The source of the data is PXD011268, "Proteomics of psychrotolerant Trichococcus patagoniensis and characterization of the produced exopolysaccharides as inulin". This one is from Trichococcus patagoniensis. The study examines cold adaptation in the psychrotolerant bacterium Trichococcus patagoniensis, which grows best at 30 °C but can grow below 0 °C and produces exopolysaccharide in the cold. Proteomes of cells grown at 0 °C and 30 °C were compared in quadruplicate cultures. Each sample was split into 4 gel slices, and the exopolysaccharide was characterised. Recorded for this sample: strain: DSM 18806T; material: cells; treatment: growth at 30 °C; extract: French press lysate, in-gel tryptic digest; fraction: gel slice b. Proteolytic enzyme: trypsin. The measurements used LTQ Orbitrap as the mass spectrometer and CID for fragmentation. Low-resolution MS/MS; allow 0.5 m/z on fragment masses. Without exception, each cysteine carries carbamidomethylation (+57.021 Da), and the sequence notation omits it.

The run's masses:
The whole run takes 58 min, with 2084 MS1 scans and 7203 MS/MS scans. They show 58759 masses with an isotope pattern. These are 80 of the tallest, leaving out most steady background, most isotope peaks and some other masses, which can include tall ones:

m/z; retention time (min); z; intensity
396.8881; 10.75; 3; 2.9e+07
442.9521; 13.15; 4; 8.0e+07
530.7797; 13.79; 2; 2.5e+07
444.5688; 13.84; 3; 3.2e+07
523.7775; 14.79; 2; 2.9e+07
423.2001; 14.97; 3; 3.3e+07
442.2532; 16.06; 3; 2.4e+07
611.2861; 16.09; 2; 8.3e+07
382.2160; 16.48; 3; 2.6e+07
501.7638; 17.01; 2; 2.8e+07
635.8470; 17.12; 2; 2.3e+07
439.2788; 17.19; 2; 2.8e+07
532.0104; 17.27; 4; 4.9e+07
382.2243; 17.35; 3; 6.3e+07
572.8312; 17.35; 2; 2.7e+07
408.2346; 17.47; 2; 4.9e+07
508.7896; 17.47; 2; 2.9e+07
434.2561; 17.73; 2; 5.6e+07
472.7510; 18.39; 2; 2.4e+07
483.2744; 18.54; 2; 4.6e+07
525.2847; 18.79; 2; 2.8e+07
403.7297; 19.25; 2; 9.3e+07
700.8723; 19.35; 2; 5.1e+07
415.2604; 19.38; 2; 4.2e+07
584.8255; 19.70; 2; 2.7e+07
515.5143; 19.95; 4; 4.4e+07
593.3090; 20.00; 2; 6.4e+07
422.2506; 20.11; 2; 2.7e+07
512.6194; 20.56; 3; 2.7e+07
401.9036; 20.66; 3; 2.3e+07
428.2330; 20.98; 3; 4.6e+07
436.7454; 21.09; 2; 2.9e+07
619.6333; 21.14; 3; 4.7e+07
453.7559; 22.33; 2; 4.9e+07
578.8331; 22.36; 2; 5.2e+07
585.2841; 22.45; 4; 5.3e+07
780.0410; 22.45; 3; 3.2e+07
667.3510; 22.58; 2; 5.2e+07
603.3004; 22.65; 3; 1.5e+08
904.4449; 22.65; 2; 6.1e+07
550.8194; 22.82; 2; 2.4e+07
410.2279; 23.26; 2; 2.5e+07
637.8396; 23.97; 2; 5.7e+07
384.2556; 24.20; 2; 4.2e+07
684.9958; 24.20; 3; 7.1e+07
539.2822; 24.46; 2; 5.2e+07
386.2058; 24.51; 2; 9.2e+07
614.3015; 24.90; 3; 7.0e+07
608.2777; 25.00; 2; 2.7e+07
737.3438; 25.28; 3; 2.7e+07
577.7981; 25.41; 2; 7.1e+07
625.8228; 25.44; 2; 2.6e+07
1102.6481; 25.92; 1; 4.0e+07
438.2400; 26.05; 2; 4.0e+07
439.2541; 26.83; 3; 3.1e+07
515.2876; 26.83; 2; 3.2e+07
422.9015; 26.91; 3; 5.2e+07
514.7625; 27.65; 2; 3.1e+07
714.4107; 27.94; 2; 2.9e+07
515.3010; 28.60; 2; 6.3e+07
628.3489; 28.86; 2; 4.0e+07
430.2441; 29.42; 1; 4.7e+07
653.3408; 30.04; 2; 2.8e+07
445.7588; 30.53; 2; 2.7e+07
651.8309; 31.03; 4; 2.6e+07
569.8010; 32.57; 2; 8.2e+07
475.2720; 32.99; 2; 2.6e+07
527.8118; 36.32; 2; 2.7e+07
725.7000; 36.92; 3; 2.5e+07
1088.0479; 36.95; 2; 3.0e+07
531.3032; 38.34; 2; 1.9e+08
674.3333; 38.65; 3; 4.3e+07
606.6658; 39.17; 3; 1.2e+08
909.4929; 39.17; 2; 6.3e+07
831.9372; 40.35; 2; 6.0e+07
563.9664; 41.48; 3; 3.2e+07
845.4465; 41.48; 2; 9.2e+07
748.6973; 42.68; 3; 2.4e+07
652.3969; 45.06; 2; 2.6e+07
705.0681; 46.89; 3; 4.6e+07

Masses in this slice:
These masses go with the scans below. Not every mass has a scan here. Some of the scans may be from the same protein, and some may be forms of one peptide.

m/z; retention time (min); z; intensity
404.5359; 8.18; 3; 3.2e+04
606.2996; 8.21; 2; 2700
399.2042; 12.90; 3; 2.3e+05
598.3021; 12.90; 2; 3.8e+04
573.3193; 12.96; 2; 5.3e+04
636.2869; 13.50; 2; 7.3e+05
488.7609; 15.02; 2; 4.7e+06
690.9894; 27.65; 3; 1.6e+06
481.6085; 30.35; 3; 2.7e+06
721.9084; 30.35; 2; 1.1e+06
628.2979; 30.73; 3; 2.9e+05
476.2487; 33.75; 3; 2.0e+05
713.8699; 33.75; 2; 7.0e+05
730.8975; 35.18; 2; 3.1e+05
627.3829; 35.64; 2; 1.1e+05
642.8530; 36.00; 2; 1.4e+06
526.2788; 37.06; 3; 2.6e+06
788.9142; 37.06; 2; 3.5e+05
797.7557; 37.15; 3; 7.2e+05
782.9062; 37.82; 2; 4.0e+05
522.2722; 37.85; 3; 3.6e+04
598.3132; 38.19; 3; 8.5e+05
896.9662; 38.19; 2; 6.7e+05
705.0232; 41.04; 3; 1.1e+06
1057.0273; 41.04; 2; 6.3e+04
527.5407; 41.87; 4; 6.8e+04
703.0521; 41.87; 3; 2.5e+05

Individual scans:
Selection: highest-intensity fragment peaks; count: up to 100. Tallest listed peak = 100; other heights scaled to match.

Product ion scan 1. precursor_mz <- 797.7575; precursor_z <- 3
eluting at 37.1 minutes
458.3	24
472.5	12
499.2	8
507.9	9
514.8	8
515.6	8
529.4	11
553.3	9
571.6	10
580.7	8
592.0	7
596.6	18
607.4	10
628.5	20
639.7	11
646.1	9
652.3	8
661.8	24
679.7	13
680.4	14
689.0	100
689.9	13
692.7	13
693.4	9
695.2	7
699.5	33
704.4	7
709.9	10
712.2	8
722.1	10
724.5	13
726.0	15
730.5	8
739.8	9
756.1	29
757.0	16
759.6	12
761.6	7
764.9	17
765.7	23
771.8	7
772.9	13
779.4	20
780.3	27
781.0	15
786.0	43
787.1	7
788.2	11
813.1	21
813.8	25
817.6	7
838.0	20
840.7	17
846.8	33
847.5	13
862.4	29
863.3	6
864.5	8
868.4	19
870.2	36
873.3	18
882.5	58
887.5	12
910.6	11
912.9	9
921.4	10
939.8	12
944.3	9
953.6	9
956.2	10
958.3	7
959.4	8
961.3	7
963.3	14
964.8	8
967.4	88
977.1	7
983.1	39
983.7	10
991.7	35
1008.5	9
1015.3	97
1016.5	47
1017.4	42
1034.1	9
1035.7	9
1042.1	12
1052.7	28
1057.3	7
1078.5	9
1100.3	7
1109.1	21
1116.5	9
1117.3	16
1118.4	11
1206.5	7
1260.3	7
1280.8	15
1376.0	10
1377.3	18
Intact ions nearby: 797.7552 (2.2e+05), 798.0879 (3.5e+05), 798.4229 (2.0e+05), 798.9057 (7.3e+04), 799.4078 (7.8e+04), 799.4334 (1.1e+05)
Putative peptide: IHQFSIM[Oxidation]AAPTTSQYAGIVALR
Confidence: 0.99
Competing matches: none in contention
Ions assigned:
m/z 458.3: y4
m/z 628.5: y6
m/z 699.5: y7
m/z 862.4: y8
m/z 689.0: y13++
m/z 724.5: y14++
m/z 607.4: b11++
m/z 846.8: b15++
m/z 882.5: b16++
m/z 967.4: b18++
m/z 1052.7: b20++
m/z 1109.1: b21++
m/z 1100.3: b21-H2O++
m/z 863.3: y8 iso1

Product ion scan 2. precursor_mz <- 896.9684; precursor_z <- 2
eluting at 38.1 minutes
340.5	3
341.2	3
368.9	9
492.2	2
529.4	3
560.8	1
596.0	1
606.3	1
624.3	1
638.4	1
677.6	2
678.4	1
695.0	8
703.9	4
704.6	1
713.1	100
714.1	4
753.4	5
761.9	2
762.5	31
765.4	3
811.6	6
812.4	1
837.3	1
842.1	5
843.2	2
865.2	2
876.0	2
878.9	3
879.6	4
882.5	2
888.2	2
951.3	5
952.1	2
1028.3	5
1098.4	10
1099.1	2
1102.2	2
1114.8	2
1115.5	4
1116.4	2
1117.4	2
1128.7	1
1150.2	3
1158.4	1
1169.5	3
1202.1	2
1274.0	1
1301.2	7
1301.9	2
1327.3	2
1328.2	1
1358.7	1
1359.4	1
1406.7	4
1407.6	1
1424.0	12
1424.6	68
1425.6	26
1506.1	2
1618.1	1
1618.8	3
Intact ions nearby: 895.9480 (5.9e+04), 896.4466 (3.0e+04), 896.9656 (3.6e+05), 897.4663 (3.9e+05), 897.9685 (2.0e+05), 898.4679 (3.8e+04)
Putative peptide: VAVVPGTAFGESGEGFIR
Confidence: 0.99
Competing matches: none in contention
Ions assigned:
m/z 765.4: y7
m/z 951.3: y9
m/z 1098.4: y10
m/z 1169.5: y11
m/z 1424.6: y14
m/z 713.1: y14++
m/z 762.5: y15++
m/z 368.9: b4
m/z 1028.3: b11
m/z 1115.5: b12
m/z 1618.8: b17
m/z 1406.7: y14-H2O
m/z 703.9: y14-H2O++
m/z 341.2: a4
m/z 1116.4: b12 iso1
m/z 1425.6: y14 iso1

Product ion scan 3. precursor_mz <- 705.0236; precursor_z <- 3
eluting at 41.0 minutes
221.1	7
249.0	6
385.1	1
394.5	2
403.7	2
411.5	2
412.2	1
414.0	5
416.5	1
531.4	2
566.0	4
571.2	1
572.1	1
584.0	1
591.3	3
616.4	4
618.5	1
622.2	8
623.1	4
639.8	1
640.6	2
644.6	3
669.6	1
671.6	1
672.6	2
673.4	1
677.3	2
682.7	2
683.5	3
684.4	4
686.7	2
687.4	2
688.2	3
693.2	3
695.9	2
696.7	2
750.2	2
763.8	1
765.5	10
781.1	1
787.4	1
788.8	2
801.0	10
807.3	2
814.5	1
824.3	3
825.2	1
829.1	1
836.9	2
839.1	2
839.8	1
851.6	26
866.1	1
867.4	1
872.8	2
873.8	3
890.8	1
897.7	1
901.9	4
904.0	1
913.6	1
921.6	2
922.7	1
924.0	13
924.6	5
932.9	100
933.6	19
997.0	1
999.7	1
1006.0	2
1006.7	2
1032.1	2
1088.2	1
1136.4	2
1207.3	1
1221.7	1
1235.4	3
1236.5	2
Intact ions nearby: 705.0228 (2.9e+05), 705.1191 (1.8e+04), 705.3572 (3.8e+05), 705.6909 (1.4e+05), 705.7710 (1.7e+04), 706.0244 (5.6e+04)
Putative peptide: TFYTANAGLAELRQEICR
Confidence: 0.90
Competing matches: none in contention
Ions assigned:
m/z 644.6: y10++
m/z 765.5: y13++
m/z 801.0: y14++
m/z 851.6: y15++
m/z 932.9: y16++
m/z 249.0: b2
m/z 688.2: y5-NH3
m/z 924.0: y16-H2O++
m/z 221.1: a2

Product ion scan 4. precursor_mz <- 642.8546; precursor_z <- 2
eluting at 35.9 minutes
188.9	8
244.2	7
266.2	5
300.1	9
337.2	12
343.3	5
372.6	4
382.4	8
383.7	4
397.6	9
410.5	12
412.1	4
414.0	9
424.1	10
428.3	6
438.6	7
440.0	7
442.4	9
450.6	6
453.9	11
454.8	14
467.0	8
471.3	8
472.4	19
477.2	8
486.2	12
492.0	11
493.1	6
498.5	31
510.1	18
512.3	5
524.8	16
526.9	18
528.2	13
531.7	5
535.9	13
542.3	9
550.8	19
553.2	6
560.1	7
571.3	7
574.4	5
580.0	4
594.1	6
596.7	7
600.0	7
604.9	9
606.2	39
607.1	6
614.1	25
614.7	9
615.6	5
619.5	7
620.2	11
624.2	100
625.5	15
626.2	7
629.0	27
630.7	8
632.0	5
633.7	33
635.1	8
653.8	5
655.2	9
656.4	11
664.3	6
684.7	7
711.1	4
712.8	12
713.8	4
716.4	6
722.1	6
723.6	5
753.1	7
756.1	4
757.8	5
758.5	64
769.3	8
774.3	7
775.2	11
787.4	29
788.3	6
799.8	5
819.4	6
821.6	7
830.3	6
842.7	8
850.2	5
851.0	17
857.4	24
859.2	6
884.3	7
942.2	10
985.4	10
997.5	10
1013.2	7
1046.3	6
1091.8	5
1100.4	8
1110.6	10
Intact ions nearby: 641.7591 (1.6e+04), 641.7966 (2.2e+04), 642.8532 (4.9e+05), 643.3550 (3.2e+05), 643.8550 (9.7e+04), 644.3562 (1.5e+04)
Putative peptide: LADQVEMPILR
Confidence: 0.99
Competing matches: none in contention
Ions assigned:
m/z 498.5: y4
m/z 758.5: y6
m/z 857.4: y7
m/z 985.4: y8
m/z 1100.4: y9
m/z 550.8: y9++
m/z 300.1: b3
m/z 428.3: b4
m/z 656.4: b6
m/z 787.4: b7
m/z 884.3: b8
m/z 997.5: b9
m/z 1110.6: b10
m/z 769.3: b7-H2O
m/z 633.7: precursor-H2O++
m/z 788.3: b7 iso1

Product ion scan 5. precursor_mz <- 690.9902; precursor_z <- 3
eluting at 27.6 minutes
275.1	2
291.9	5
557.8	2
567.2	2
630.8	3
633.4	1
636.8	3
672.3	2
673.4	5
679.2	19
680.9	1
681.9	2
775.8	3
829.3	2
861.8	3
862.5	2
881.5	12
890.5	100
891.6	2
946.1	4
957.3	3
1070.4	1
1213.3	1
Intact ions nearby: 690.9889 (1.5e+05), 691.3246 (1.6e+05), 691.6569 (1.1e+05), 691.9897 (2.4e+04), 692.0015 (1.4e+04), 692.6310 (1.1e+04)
Putative peptide: YQGGDNAGHTIQFDGVTYK
Confidence: 0.99
Competing matches: none in contention
Ions assigned:
m/z 567.2: y5
m/z 829.3: y7
m/z 957.3: y8
m/z 1070.4: y9
m/z 775.8: y14++
m/z 861.8: y16++
m/z 890.5: y17++
m/z 636.8: y18+++
m/z 291.9: b2
m/z 881.5: b17++ or y17-H2O++

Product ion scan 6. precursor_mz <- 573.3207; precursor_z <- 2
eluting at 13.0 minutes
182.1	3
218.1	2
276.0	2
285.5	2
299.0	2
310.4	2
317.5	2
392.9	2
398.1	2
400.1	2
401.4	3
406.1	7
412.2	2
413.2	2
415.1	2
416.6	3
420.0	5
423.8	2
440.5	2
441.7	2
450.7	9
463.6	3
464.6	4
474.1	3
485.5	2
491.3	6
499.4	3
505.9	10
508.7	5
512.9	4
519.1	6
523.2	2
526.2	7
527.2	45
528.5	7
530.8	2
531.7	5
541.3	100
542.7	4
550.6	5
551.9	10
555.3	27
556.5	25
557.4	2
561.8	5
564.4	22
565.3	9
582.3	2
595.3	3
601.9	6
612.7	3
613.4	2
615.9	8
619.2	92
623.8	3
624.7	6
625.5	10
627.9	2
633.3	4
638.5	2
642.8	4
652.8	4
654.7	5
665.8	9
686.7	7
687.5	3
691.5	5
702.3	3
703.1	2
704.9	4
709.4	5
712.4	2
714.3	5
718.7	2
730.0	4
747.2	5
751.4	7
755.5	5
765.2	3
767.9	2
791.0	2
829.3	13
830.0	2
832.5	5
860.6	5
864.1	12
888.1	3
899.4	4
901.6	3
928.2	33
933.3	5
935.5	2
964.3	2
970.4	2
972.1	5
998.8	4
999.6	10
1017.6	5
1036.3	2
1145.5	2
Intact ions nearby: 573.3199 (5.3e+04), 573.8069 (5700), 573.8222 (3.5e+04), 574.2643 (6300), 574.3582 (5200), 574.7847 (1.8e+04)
Putative peptide: VM[Oxidation]TRDPIVAK
Confidence: 0.65
Competing matches: none in contention
Ions assigned:
m/z 218.1: y2
m/z 527.2: y5
m/z 450.7: y8++
m/z 619.2: b5
m/z 829.3: b7
m/z 999.6: b9
m/z 564.4: precursor-H2O++

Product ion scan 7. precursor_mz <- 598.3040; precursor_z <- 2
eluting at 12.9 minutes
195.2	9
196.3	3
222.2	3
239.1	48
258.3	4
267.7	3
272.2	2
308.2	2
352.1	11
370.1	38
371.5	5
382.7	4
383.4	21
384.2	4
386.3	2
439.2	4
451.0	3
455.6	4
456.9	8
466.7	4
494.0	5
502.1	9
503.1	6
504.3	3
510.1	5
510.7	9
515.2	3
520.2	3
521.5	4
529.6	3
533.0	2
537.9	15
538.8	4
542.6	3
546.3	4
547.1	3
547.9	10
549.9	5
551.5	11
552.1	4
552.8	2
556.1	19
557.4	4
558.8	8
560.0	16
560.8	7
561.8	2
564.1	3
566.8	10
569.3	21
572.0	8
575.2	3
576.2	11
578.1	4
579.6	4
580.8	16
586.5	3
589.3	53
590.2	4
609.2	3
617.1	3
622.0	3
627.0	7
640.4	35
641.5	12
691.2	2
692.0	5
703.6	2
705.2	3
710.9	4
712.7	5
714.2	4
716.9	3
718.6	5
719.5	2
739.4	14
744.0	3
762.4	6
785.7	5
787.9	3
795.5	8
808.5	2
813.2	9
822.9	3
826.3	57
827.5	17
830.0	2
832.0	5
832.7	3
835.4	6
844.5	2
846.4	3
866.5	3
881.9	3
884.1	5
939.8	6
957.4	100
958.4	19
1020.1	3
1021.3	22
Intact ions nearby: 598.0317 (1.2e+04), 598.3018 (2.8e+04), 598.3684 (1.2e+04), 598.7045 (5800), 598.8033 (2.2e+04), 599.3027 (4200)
Putative peptide: THMSVASVAHR
Confidence: 0.99
Competing matches: none in contention
Ions assigned:
m/z 383.4: y3
m/z 569.3: y5
m/z 640.4: y6
m/z 739.4: y7
m/z 826.3: y8
m/z 957.4: y9
m/z 547.9: y10++
m/z 239.1: b2
m/z 370.1: b3
m/z 556.1: b5
m/z 714.2: b7
m/z 813.2: b8
m/z 1021.3: b10
m/z 808.5: y8-H2O
m/z 352.1: b3-H2O
m/z 439.2: b4-H2O
m/z 609.2: b6-H2O
m/z 589.3: precursor-H2O++
m/z 641.5: y6 iso1
m/z 958.4: y9 iso1

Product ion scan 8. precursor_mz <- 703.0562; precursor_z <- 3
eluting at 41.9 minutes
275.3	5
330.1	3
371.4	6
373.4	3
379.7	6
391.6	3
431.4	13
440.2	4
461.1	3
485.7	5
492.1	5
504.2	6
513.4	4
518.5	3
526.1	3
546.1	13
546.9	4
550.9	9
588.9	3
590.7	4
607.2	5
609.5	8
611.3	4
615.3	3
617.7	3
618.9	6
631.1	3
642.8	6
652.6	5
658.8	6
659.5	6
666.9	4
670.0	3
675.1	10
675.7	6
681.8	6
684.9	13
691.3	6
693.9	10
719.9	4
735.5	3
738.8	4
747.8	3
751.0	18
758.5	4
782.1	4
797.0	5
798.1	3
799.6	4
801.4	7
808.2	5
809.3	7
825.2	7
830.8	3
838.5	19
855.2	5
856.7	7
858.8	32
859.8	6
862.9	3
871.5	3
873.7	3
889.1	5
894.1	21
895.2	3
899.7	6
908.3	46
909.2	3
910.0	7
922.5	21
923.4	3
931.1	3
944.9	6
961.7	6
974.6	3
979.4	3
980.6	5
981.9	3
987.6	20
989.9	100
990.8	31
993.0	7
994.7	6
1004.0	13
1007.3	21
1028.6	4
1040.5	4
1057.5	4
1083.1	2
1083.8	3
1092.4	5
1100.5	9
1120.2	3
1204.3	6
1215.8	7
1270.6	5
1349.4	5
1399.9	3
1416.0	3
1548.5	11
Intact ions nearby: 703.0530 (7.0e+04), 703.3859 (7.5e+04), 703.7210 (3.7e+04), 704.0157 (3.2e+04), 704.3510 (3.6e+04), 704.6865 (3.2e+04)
Putative peptide: KYVTDTSVILNDVLDAGKR
Confidence: 0.99
Competing matches: none in contention
Ions assigned:
m/z 431.4: y4
m/z 546.1: y5
m/z 987.6: y9
m/z 1100.5: y10
m/z 550.9: y10++
m/z 751.0: y14++
m/z 858.8: y16++
m/z 908.3: y17++
m/z 989.9: y18++
m/z 492.1: b4
m/z 1007.3: b9
m/z 504.2: b9++
m/z 1349.4: b12
m/z 675.1: b12++
m/z 894.1: b17-H2O++ or b8
m/z 546.9: y5 iso1

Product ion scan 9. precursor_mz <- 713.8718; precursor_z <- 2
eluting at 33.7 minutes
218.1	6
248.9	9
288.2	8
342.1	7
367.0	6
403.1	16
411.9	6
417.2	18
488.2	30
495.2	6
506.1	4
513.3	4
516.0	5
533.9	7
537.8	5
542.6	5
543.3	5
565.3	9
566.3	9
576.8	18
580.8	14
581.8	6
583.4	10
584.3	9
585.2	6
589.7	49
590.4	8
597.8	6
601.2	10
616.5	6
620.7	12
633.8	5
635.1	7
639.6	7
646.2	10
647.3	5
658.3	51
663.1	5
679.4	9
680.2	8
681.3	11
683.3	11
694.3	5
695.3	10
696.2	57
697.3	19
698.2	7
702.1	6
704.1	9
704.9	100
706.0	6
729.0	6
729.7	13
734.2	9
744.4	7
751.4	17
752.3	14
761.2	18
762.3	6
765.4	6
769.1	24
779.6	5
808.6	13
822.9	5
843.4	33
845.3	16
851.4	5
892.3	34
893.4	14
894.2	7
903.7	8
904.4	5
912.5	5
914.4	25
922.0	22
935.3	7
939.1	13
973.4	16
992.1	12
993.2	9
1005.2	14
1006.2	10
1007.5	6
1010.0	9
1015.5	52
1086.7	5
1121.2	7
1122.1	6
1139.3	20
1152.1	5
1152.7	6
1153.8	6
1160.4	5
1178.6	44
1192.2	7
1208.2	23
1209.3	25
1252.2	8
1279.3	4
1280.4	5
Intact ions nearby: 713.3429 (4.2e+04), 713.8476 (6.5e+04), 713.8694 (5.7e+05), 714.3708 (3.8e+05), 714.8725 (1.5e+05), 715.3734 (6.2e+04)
Putative peptide: TFYTANAGLAELR
Confidence: 0.99
Competing matches: none in contention
Ions assigned:
m/z 288.2: y2
m/z 417.2: y3
m/z 488.2: y4
m/z 601.2: y5
m/z 658.3: y6
m/z 843.4: y8
m/z 914.4: y9
m/z 1015.5: y10
m/z 1178.6: y11
m/z 589.7: y11++
m/z 248.9: b2
m/z 769.1: b7
m/z 495.2: b4-H2O
m/z 681.3: b6-NH3
m/z 704.9: precursor-H2O++

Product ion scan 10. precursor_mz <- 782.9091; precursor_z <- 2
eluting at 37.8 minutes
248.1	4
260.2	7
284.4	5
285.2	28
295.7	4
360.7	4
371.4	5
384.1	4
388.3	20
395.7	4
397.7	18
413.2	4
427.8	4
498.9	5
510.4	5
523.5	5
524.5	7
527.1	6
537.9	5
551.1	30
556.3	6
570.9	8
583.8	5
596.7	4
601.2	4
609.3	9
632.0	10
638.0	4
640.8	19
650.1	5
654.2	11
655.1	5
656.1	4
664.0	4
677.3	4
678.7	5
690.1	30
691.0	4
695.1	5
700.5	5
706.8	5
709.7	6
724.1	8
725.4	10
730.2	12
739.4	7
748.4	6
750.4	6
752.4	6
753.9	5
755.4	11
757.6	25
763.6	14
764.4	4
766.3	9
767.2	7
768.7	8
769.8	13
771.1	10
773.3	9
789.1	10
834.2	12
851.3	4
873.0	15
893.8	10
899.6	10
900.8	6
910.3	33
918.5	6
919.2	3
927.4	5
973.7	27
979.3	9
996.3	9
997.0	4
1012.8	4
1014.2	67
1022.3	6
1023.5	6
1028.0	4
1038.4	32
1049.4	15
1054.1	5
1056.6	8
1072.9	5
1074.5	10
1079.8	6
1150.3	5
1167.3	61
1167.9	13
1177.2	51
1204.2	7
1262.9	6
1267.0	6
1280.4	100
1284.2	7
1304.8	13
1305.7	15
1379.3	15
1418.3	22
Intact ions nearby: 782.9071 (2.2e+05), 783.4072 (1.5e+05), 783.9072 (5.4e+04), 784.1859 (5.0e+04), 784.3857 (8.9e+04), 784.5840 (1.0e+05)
Putative peptide: NAVIEQMDIYQLK
Confidence: 0.99
Competing matches: none in contention
Ions assigned:
m/z 388.3: y3
m/z 551.1: y4
m/z 910.3: y7
m/z 1038.4: y8
m/z 1167.3: y9
m/z 1280.4: y10
m/z 640.8: y10++
m/z 1379.3: y11
m/z 690.1: y11++
m/z 285.2: b3
m/z 527.1: b5
m/z 1014.2: b9
m/z 1177.2: b10
m/z 1418.3: b12
m/z 1150.3: y9-NH3
m/z 996.3: b9-H2O

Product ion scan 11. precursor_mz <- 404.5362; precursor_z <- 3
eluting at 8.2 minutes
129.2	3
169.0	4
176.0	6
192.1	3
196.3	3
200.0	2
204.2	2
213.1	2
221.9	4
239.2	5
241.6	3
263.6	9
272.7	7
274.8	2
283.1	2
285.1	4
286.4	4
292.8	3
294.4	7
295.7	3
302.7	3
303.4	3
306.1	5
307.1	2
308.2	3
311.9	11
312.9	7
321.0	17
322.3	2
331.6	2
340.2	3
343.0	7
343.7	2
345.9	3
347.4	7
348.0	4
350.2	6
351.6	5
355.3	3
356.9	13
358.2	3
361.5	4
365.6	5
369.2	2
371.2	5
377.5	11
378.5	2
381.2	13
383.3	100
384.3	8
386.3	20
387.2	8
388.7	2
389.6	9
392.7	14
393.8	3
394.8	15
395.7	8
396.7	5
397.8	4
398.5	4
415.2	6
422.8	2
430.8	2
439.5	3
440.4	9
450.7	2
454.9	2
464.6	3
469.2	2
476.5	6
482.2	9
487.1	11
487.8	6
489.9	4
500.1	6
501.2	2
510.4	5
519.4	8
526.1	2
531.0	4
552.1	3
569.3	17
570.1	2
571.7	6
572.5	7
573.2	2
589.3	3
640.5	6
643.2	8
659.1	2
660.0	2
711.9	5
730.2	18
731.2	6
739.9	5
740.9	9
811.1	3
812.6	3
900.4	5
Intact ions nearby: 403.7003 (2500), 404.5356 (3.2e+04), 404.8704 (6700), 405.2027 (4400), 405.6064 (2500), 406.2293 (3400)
Relative to scan 7, the neutral mass is about 15.99 Da heavier. Shared peaks include scan 7's y3 and y5. Moved by the same mass: scan 7's b3 to 386.3, b7 to 730.2.
Putative peptide: THM[Oxidation]SVASVAHR
Confidence: 0.99
Competing matches: none in contention
Ions assigned:
m/z 383.3: y3
m/z 482.2: y4
m/z 569.3: y5
m/z 321.0: y6++
m/z 487.1: y9++
m/z 386.3: b3
m/z 643.2: b6
m/z 730.2: b7
m/z 900.4: b9
m/z 356.9: b7-H2O++
m/z 311.9: y6-H2O++ or y2
m/z 384.3: y3 iso1
m/z 387.2: b3 iso1
m/z 570.1: y5 iso1
m/z 731.2: b7 iso1

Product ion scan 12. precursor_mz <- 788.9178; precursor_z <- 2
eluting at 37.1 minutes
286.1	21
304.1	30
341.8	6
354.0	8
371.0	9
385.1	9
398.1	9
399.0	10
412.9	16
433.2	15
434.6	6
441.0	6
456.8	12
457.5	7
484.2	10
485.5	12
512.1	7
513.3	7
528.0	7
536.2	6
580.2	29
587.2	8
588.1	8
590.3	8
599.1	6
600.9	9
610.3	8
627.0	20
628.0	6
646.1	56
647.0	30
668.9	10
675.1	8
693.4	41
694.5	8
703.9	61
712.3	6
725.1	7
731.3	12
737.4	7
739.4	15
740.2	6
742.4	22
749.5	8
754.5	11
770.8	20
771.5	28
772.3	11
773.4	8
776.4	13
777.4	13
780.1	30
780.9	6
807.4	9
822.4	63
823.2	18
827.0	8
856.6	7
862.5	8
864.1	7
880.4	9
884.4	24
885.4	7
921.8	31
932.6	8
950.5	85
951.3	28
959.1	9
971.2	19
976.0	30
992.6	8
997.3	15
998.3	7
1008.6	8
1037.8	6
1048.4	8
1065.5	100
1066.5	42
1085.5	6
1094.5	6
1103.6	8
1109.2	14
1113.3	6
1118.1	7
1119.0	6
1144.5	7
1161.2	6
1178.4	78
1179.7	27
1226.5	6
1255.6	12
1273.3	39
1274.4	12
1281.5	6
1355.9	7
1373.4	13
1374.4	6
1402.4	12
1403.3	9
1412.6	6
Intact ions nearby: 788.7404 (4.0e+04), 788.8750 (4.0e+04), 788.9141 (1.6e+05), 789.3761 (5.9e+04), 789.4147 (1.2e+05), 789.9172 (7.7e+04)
Putative peptide: VADLLDKEIFEER
Confidence: 0.99
Competing matches: none in contention
Ions assigned:
m/z 304.1: y2
m/z 433.2: y3
m/z 580.2: y4
m/z 693.4: y5
m/z 822.4: y6
m/z 950.5: y7
m/z 1065.5: y8
m/z 1178.4: y9
m/z 646.1: y10++
m/z 703.9: y11++
m/z 739.4: y12++
m/z 286.1: b3
m/z 399.0: b4
m/z 512.1: b5
m/z 884.4: b8
m/z 997.3: b9
m/z 1144.5: b10
m/z 1048.4: y8-NH3
m/z 737.4: b7-H2O
m/z 1255.6: b11-H2O
m/z 371.0: a4
m/z 484.2: a5
m/z 780.1: precursor-H2O++
m/z 694.5: y5 iso1
m/z 823.2: y6 iso1
m/z 885.4: b8 iso1
m/z 951.3: y7 iso1
m/z 998.3: b9 iso1
m/z 1066.5: y8 iso1

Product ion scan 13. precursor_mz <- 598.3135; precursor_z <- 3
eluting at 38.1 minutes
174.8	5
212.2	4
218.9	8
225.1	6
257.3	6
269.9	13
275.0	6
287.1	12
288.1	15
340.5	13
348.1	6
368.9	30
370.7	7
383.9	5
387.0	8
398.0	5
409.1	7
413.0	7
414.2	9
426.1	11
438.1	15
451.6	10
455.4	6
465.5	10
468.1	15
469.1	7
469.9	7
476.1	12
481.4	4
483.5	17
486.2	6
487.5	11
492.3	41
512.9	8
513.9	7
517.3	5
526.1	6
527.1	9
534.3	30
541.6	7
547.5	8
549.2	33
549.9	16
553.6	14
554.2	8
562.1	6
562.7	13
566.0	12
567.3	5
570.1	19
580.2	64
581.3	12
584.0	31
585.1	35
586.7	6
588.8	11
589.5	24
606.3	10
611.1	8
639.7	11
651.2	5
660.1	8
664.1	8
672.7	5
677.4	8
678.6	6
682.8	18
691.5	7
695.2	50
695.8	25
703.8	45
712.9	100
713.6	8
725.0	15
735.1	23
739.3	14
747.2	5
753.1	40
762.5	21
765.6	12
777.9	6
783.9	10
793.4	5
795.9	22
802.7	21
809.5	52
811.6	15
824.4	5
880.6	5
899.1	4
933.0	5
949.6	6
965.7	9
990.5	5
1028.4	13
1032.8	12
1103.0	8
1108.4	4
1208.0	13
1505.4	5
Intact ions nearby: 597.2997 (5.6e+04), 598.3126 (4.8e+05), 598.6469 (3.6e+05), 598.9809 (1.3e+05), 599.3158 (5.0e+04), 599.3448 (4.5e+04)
Same neutral mass as scan 2, at another charge and at about the same time. Shared peaks include scan 2's b4, b11, y7, y14++ and y15++.
Putative peptide: VAVVPGTAFGESGEGFIR
Confidence: 0.99
Competing matches: none in contention
Ions assigned:
m/z 288.1: y2
m/z 492.3: y4
m/z 765.6: y7
m/z 476.1: y9++
m/z 549.9: y10++
m/z 585.1: y11++
m/z 664.1: y13++
m/z 712.9: y14++
m/z 762.5: y15++
m/z 368.9: b4
m/z 695.2: b8
m/z 1028.4: b11
m/z 586.7: b13++
m/z 753.1: b16++
m/z 747.2: y7-H2O
m/z 703.8: y14-H2O++
m/z 606.3: b7-H2O
m/z 677.4: b8-H2O
m/z 824.4: b9-H2O

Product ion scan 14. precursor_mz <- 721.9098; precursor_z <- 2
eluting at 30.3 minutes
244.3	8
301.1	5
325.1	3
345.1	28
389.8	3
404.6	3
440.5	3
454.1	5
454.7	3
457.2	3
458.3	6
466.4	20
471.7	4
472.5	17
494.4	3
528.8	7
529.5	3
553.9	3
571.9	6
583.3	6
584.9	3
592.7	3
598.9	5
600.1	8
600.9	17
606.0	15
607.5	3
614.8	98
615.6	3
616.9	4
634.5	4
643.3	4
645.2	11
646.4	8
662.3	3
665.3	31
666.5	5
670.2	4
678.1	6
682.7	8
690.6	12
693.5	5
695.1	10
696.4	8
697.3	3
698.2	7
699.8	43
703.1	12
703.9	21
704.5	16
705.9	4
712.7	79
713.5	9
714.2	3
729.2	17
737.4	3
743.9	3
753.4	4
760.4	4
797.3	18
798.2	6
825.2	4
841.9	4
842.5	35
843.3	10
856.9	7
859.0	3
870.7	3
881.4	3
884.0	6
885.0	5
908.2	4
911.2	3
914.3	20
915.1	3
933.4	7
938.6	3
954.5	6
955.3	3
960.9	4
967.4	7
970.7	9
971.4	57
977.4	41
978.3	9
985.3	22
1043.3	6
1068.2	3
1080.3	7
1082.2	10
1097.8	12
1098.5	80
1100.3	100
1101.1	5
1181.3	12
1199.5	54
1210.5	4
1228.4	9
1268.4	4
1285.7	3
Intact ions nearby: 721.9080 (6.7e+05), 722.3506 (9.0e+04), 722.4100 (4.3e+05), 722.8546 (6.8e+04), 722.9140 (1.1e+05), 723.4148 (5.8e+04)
Putative peptide: LTKEELEAAITPK
Confidence: 0.99
Competing matches: none in contention
Ions assigned:
m/z 345.1: y3
m/z 600.1: y6
m/z 729.2: y7
m/z 842.5: y8
m/z 971.4: y9
m/z 1100.3: y10
m/z 1228.4: y11
m/z 614.8: y11++
m/z 665.3: y12++
m/z 600.9: b5
m/z 714.2: b6
m/z 914.3: b8
m/z 985.3: b9
m/z 1098.5: b10
m/z 1199.5: b11
m/z 1210.5: y11-H2O
m/z 325.1: b3-H2O
m/z 454.1: b4-H2O
m/z 696.4: b6-H2O
m/z 967.4: b9-H2O
m/z 1080.3: b10-H2O
m/z 1181.3: b11-H2O
m/z 712.7: precursor-H2O++
m/z 915.1: b8 iso1
m/z 1101.1: y10 iso1

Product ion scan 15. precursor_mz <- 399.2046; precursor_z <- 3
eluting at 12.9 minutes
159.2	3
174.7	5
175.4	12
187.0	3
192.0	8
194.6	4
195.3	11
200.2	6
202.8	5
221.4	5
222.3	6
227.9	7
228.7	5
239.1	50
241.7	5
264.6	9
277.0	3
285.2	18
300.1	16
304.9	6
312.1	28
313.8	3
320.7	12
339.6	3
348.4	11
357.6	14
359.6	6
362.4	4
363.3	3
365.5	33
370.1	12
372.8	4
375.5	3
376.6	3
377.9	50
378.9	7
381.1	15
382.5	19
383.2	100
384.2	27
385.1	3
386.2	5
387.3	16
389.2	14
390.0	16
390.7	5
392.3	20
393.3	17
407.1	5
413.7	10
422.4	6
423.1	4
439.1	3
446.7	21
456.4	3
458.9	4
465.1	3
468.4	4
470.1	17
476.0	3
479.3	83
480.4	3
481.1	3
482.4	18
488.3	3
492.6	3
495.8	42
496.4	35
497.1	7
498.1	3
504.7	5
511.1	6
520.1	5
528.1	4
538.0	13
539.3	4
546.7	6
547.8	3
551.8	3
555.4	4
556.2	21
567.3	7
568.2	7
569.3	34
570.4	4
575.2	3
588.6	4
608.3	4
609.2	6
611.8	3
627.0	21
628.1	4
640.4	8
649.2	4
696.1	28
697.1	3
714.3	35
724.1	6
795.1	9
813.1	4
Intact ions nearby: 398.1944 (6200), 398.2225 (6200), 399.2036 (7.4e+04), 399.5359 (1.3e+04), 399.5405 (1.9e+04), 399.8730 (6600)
Same neutral mass as scan 7, in a different charge state and at about the same time. Shared peaks include that scan's b2, b3, b5, b7, y3, y5 and y6.
Putative peptide: THMSVASVAHR
Confidence: 0.99
Competing matches: none in contention
Ions assigned:
m/z 312.1: y2
m/z 383.2: y3
m/z 482.4: y4
m/z 569.3: y5
m/z 285.2: y5++
m/z 640.4: y6
m/z 320.7: y6++
m/z 413.7: y8++
m/z 479.3: y9++
m/z 365.5: y10+++
m/z 239.1: b2
m/z 370.1: b3
m/z 556.2: b5
m/z 714.3: b7
m/z 357.6: b7++
m/z 439.1: b4-H2O
m/z 384.2: y3 iso1
m/z 570.4: y5 iso1

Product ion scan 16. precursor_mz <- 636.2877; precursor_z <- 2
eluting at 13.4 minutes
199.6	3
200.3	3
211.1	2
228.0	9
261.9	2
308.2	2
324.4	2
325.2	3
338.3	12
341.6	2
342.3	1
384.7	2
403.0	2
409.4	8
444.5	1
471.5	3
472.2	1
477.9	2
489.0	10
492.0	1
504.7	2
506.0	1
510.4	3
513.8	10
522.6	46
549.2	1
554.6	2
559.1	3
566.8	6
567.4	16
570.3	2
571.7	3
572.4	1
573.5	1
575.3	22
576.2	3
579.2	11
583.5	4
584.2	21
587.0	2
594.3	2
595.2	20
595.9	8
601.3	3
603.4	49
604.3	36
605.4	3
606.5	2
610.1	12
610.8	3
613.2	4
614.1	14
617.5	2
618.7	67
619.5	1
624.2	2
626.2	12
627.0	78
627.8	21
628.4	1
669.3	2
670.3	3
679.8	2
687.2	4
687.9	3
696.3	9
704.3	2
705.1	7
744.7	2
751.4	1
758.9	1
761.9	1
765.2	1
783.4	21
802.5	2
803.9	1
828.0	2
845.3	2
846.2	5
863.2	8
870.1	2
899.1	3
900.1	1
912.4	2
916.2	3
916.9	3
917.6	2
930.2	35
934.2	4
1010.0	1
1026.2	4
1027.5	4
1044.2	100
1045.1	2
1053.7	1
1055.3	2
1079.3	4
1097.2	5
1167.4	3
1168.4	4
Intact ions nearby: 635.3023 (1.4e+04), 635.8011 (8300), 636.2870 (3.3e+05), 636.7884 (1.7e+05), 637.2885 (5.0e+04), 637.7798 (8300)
Putative peptide: NLNM[Oxidation]SEGTAYR
Confidence: 0.99
Competing matches: none in contention
Ions assigned:
m/z 338.3: y2
m/z 409.4: y3
m/z 567.4: y5
m/z 696.3: y6
m/z 783.4: y7
m/z 930.2: y8
m/z 1044.2: y9
m/z 522.6: y9++
m/z 579.2: y10++
m/z 228.0: b2
m/z 489.0: b4
m/z 705.1: b6
m/z 863.2: b8
m/z 934.2: b9
m/z 1097.2: b10
m/z 513.8: y9-H2O++
m/z 325.2: b3-NH3
m/z 559.1: b5-NH3
m/z 687.2: b6-H2O
m/z 845.3: b8-H2O
m/z 846.2: b8-NH3
m/z 916.2: b9-H2O
m/z 1079.3: b10-H2O
m/z 627.0: precursor-H2O++
m/z 1045.1: y9 iso1

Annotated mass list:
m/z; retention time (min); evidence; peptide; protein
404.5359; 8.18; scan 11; THM[Oxidation]SVASVAHR; Putative transcriptional regulator (A0A2T5I7Z6)
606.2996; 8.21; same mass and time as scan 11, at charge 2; THM[Oxidation]SVASVAHR; Putative transcriptional regulator (A0A2T5I7Z6)
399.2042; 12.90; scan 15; THMSVASVAHR; Putative transcriptional regulator (A0A2T5I7Z6)
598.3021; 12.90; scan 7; THMSVASVAHR; Putative transcriptional regulator (A0A2T5I7Z6)
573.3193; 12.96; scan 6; VM[Oxidation]TRDPIVAK (uncertain); Putative transcriptional regulator (A0A2T5I7Z6), if the peptide is right
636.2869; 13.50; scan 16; NLNM[Oxidation]SEGTAYR; Putative transcriptional regulator (A0A2T5I7Z6)
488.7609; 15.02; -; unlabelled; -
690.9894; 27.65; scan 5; YQGGDNAGHTIQFDGVTYK; purA
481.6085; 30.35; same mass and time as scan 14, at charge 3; LTKEELEAAITPK; Aminotransferase (A0A2T5IPG3)
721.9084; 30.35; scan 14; LTKEELEAAITPK; Aminotransferase (A0A2T5IPG3)
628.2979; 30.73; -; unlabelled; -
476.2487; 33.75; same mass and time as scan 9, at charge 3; TFYTANAGLAELR; Aminotransferase (A0A2T5IPG3)
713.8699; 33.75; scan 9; TFYTANAGLAELR; Aminotransferase (A0A2T5IPG3)
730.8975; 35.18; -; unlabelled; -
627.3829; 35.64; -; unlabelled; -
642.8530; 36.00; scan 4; LADQVEMPILR; Putative transcriptional regulator (A0A2T5I7Z6)
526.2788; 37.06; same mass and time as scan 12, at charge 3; VADLLDKEIFEER; purA
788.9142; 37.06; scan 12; VADLLDKEIFEER; purA
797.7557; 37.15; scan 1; IHQFSIM[Oxidation]AAPTTSQYAGIVALR; Aminotransferase (A0A2T5IPG3)
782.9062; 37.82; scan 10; NAVIEQMDIYQLK; Putative transcriptional regulator (A0A2T5I7Z6)
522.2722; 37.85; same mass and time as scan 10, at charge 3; NAVIEQMDIYQLK; Putative transcriptional regulator (A0A2T5I7Z6)
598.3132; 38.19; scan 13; VAVVPGTAFGESGEGFIR; Aminotransferase (A0A2T5IPG3)
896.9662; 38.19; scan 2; VAVVPGTAFGESGEGFIR; Aminotransferase (A0A2T5IPG3)
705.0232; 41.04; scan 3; TFYTANAGLAELRQEICR; Aminotransferase (A0A2T5IPG3)
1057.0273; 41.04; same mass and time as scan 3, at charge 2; TFYTANAGLAELRQEICR; Aminotransferase (A0A2T5IPG3)
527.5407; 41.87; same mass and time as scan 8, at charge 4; KYVTDTSVILNDVLDAGKR; purA
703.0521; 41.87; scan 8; KYVTDTSVILNDVLDAGKR; purA

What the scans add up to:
- Scans 1, 2, 3, 9, 13 and 14: 5 peptides of Aminotransferase (C8U37_103100, A0A2T5IPG3). These scans cover residues 59-76, 150-162, 259-280 and 344-361 of its 393 residues.
- Scans 4, 7, 10, 11, 15 and 16: 4 peptides of Putative transcriptional regulator (C8U37_1332, A0A2T5I7Z6). These scans cover residues 29-39, 153-163, 265-275 and 380-392 of its 440 residues. Scan 6 may belong here too.
- Scans 5, 8 and 12: 3 peptides of Adenylosuccinate synthetase (purA, A0A2T5IIK4). These scans cover residues 33-51, 147-159 and 198-216 of its 287 residues.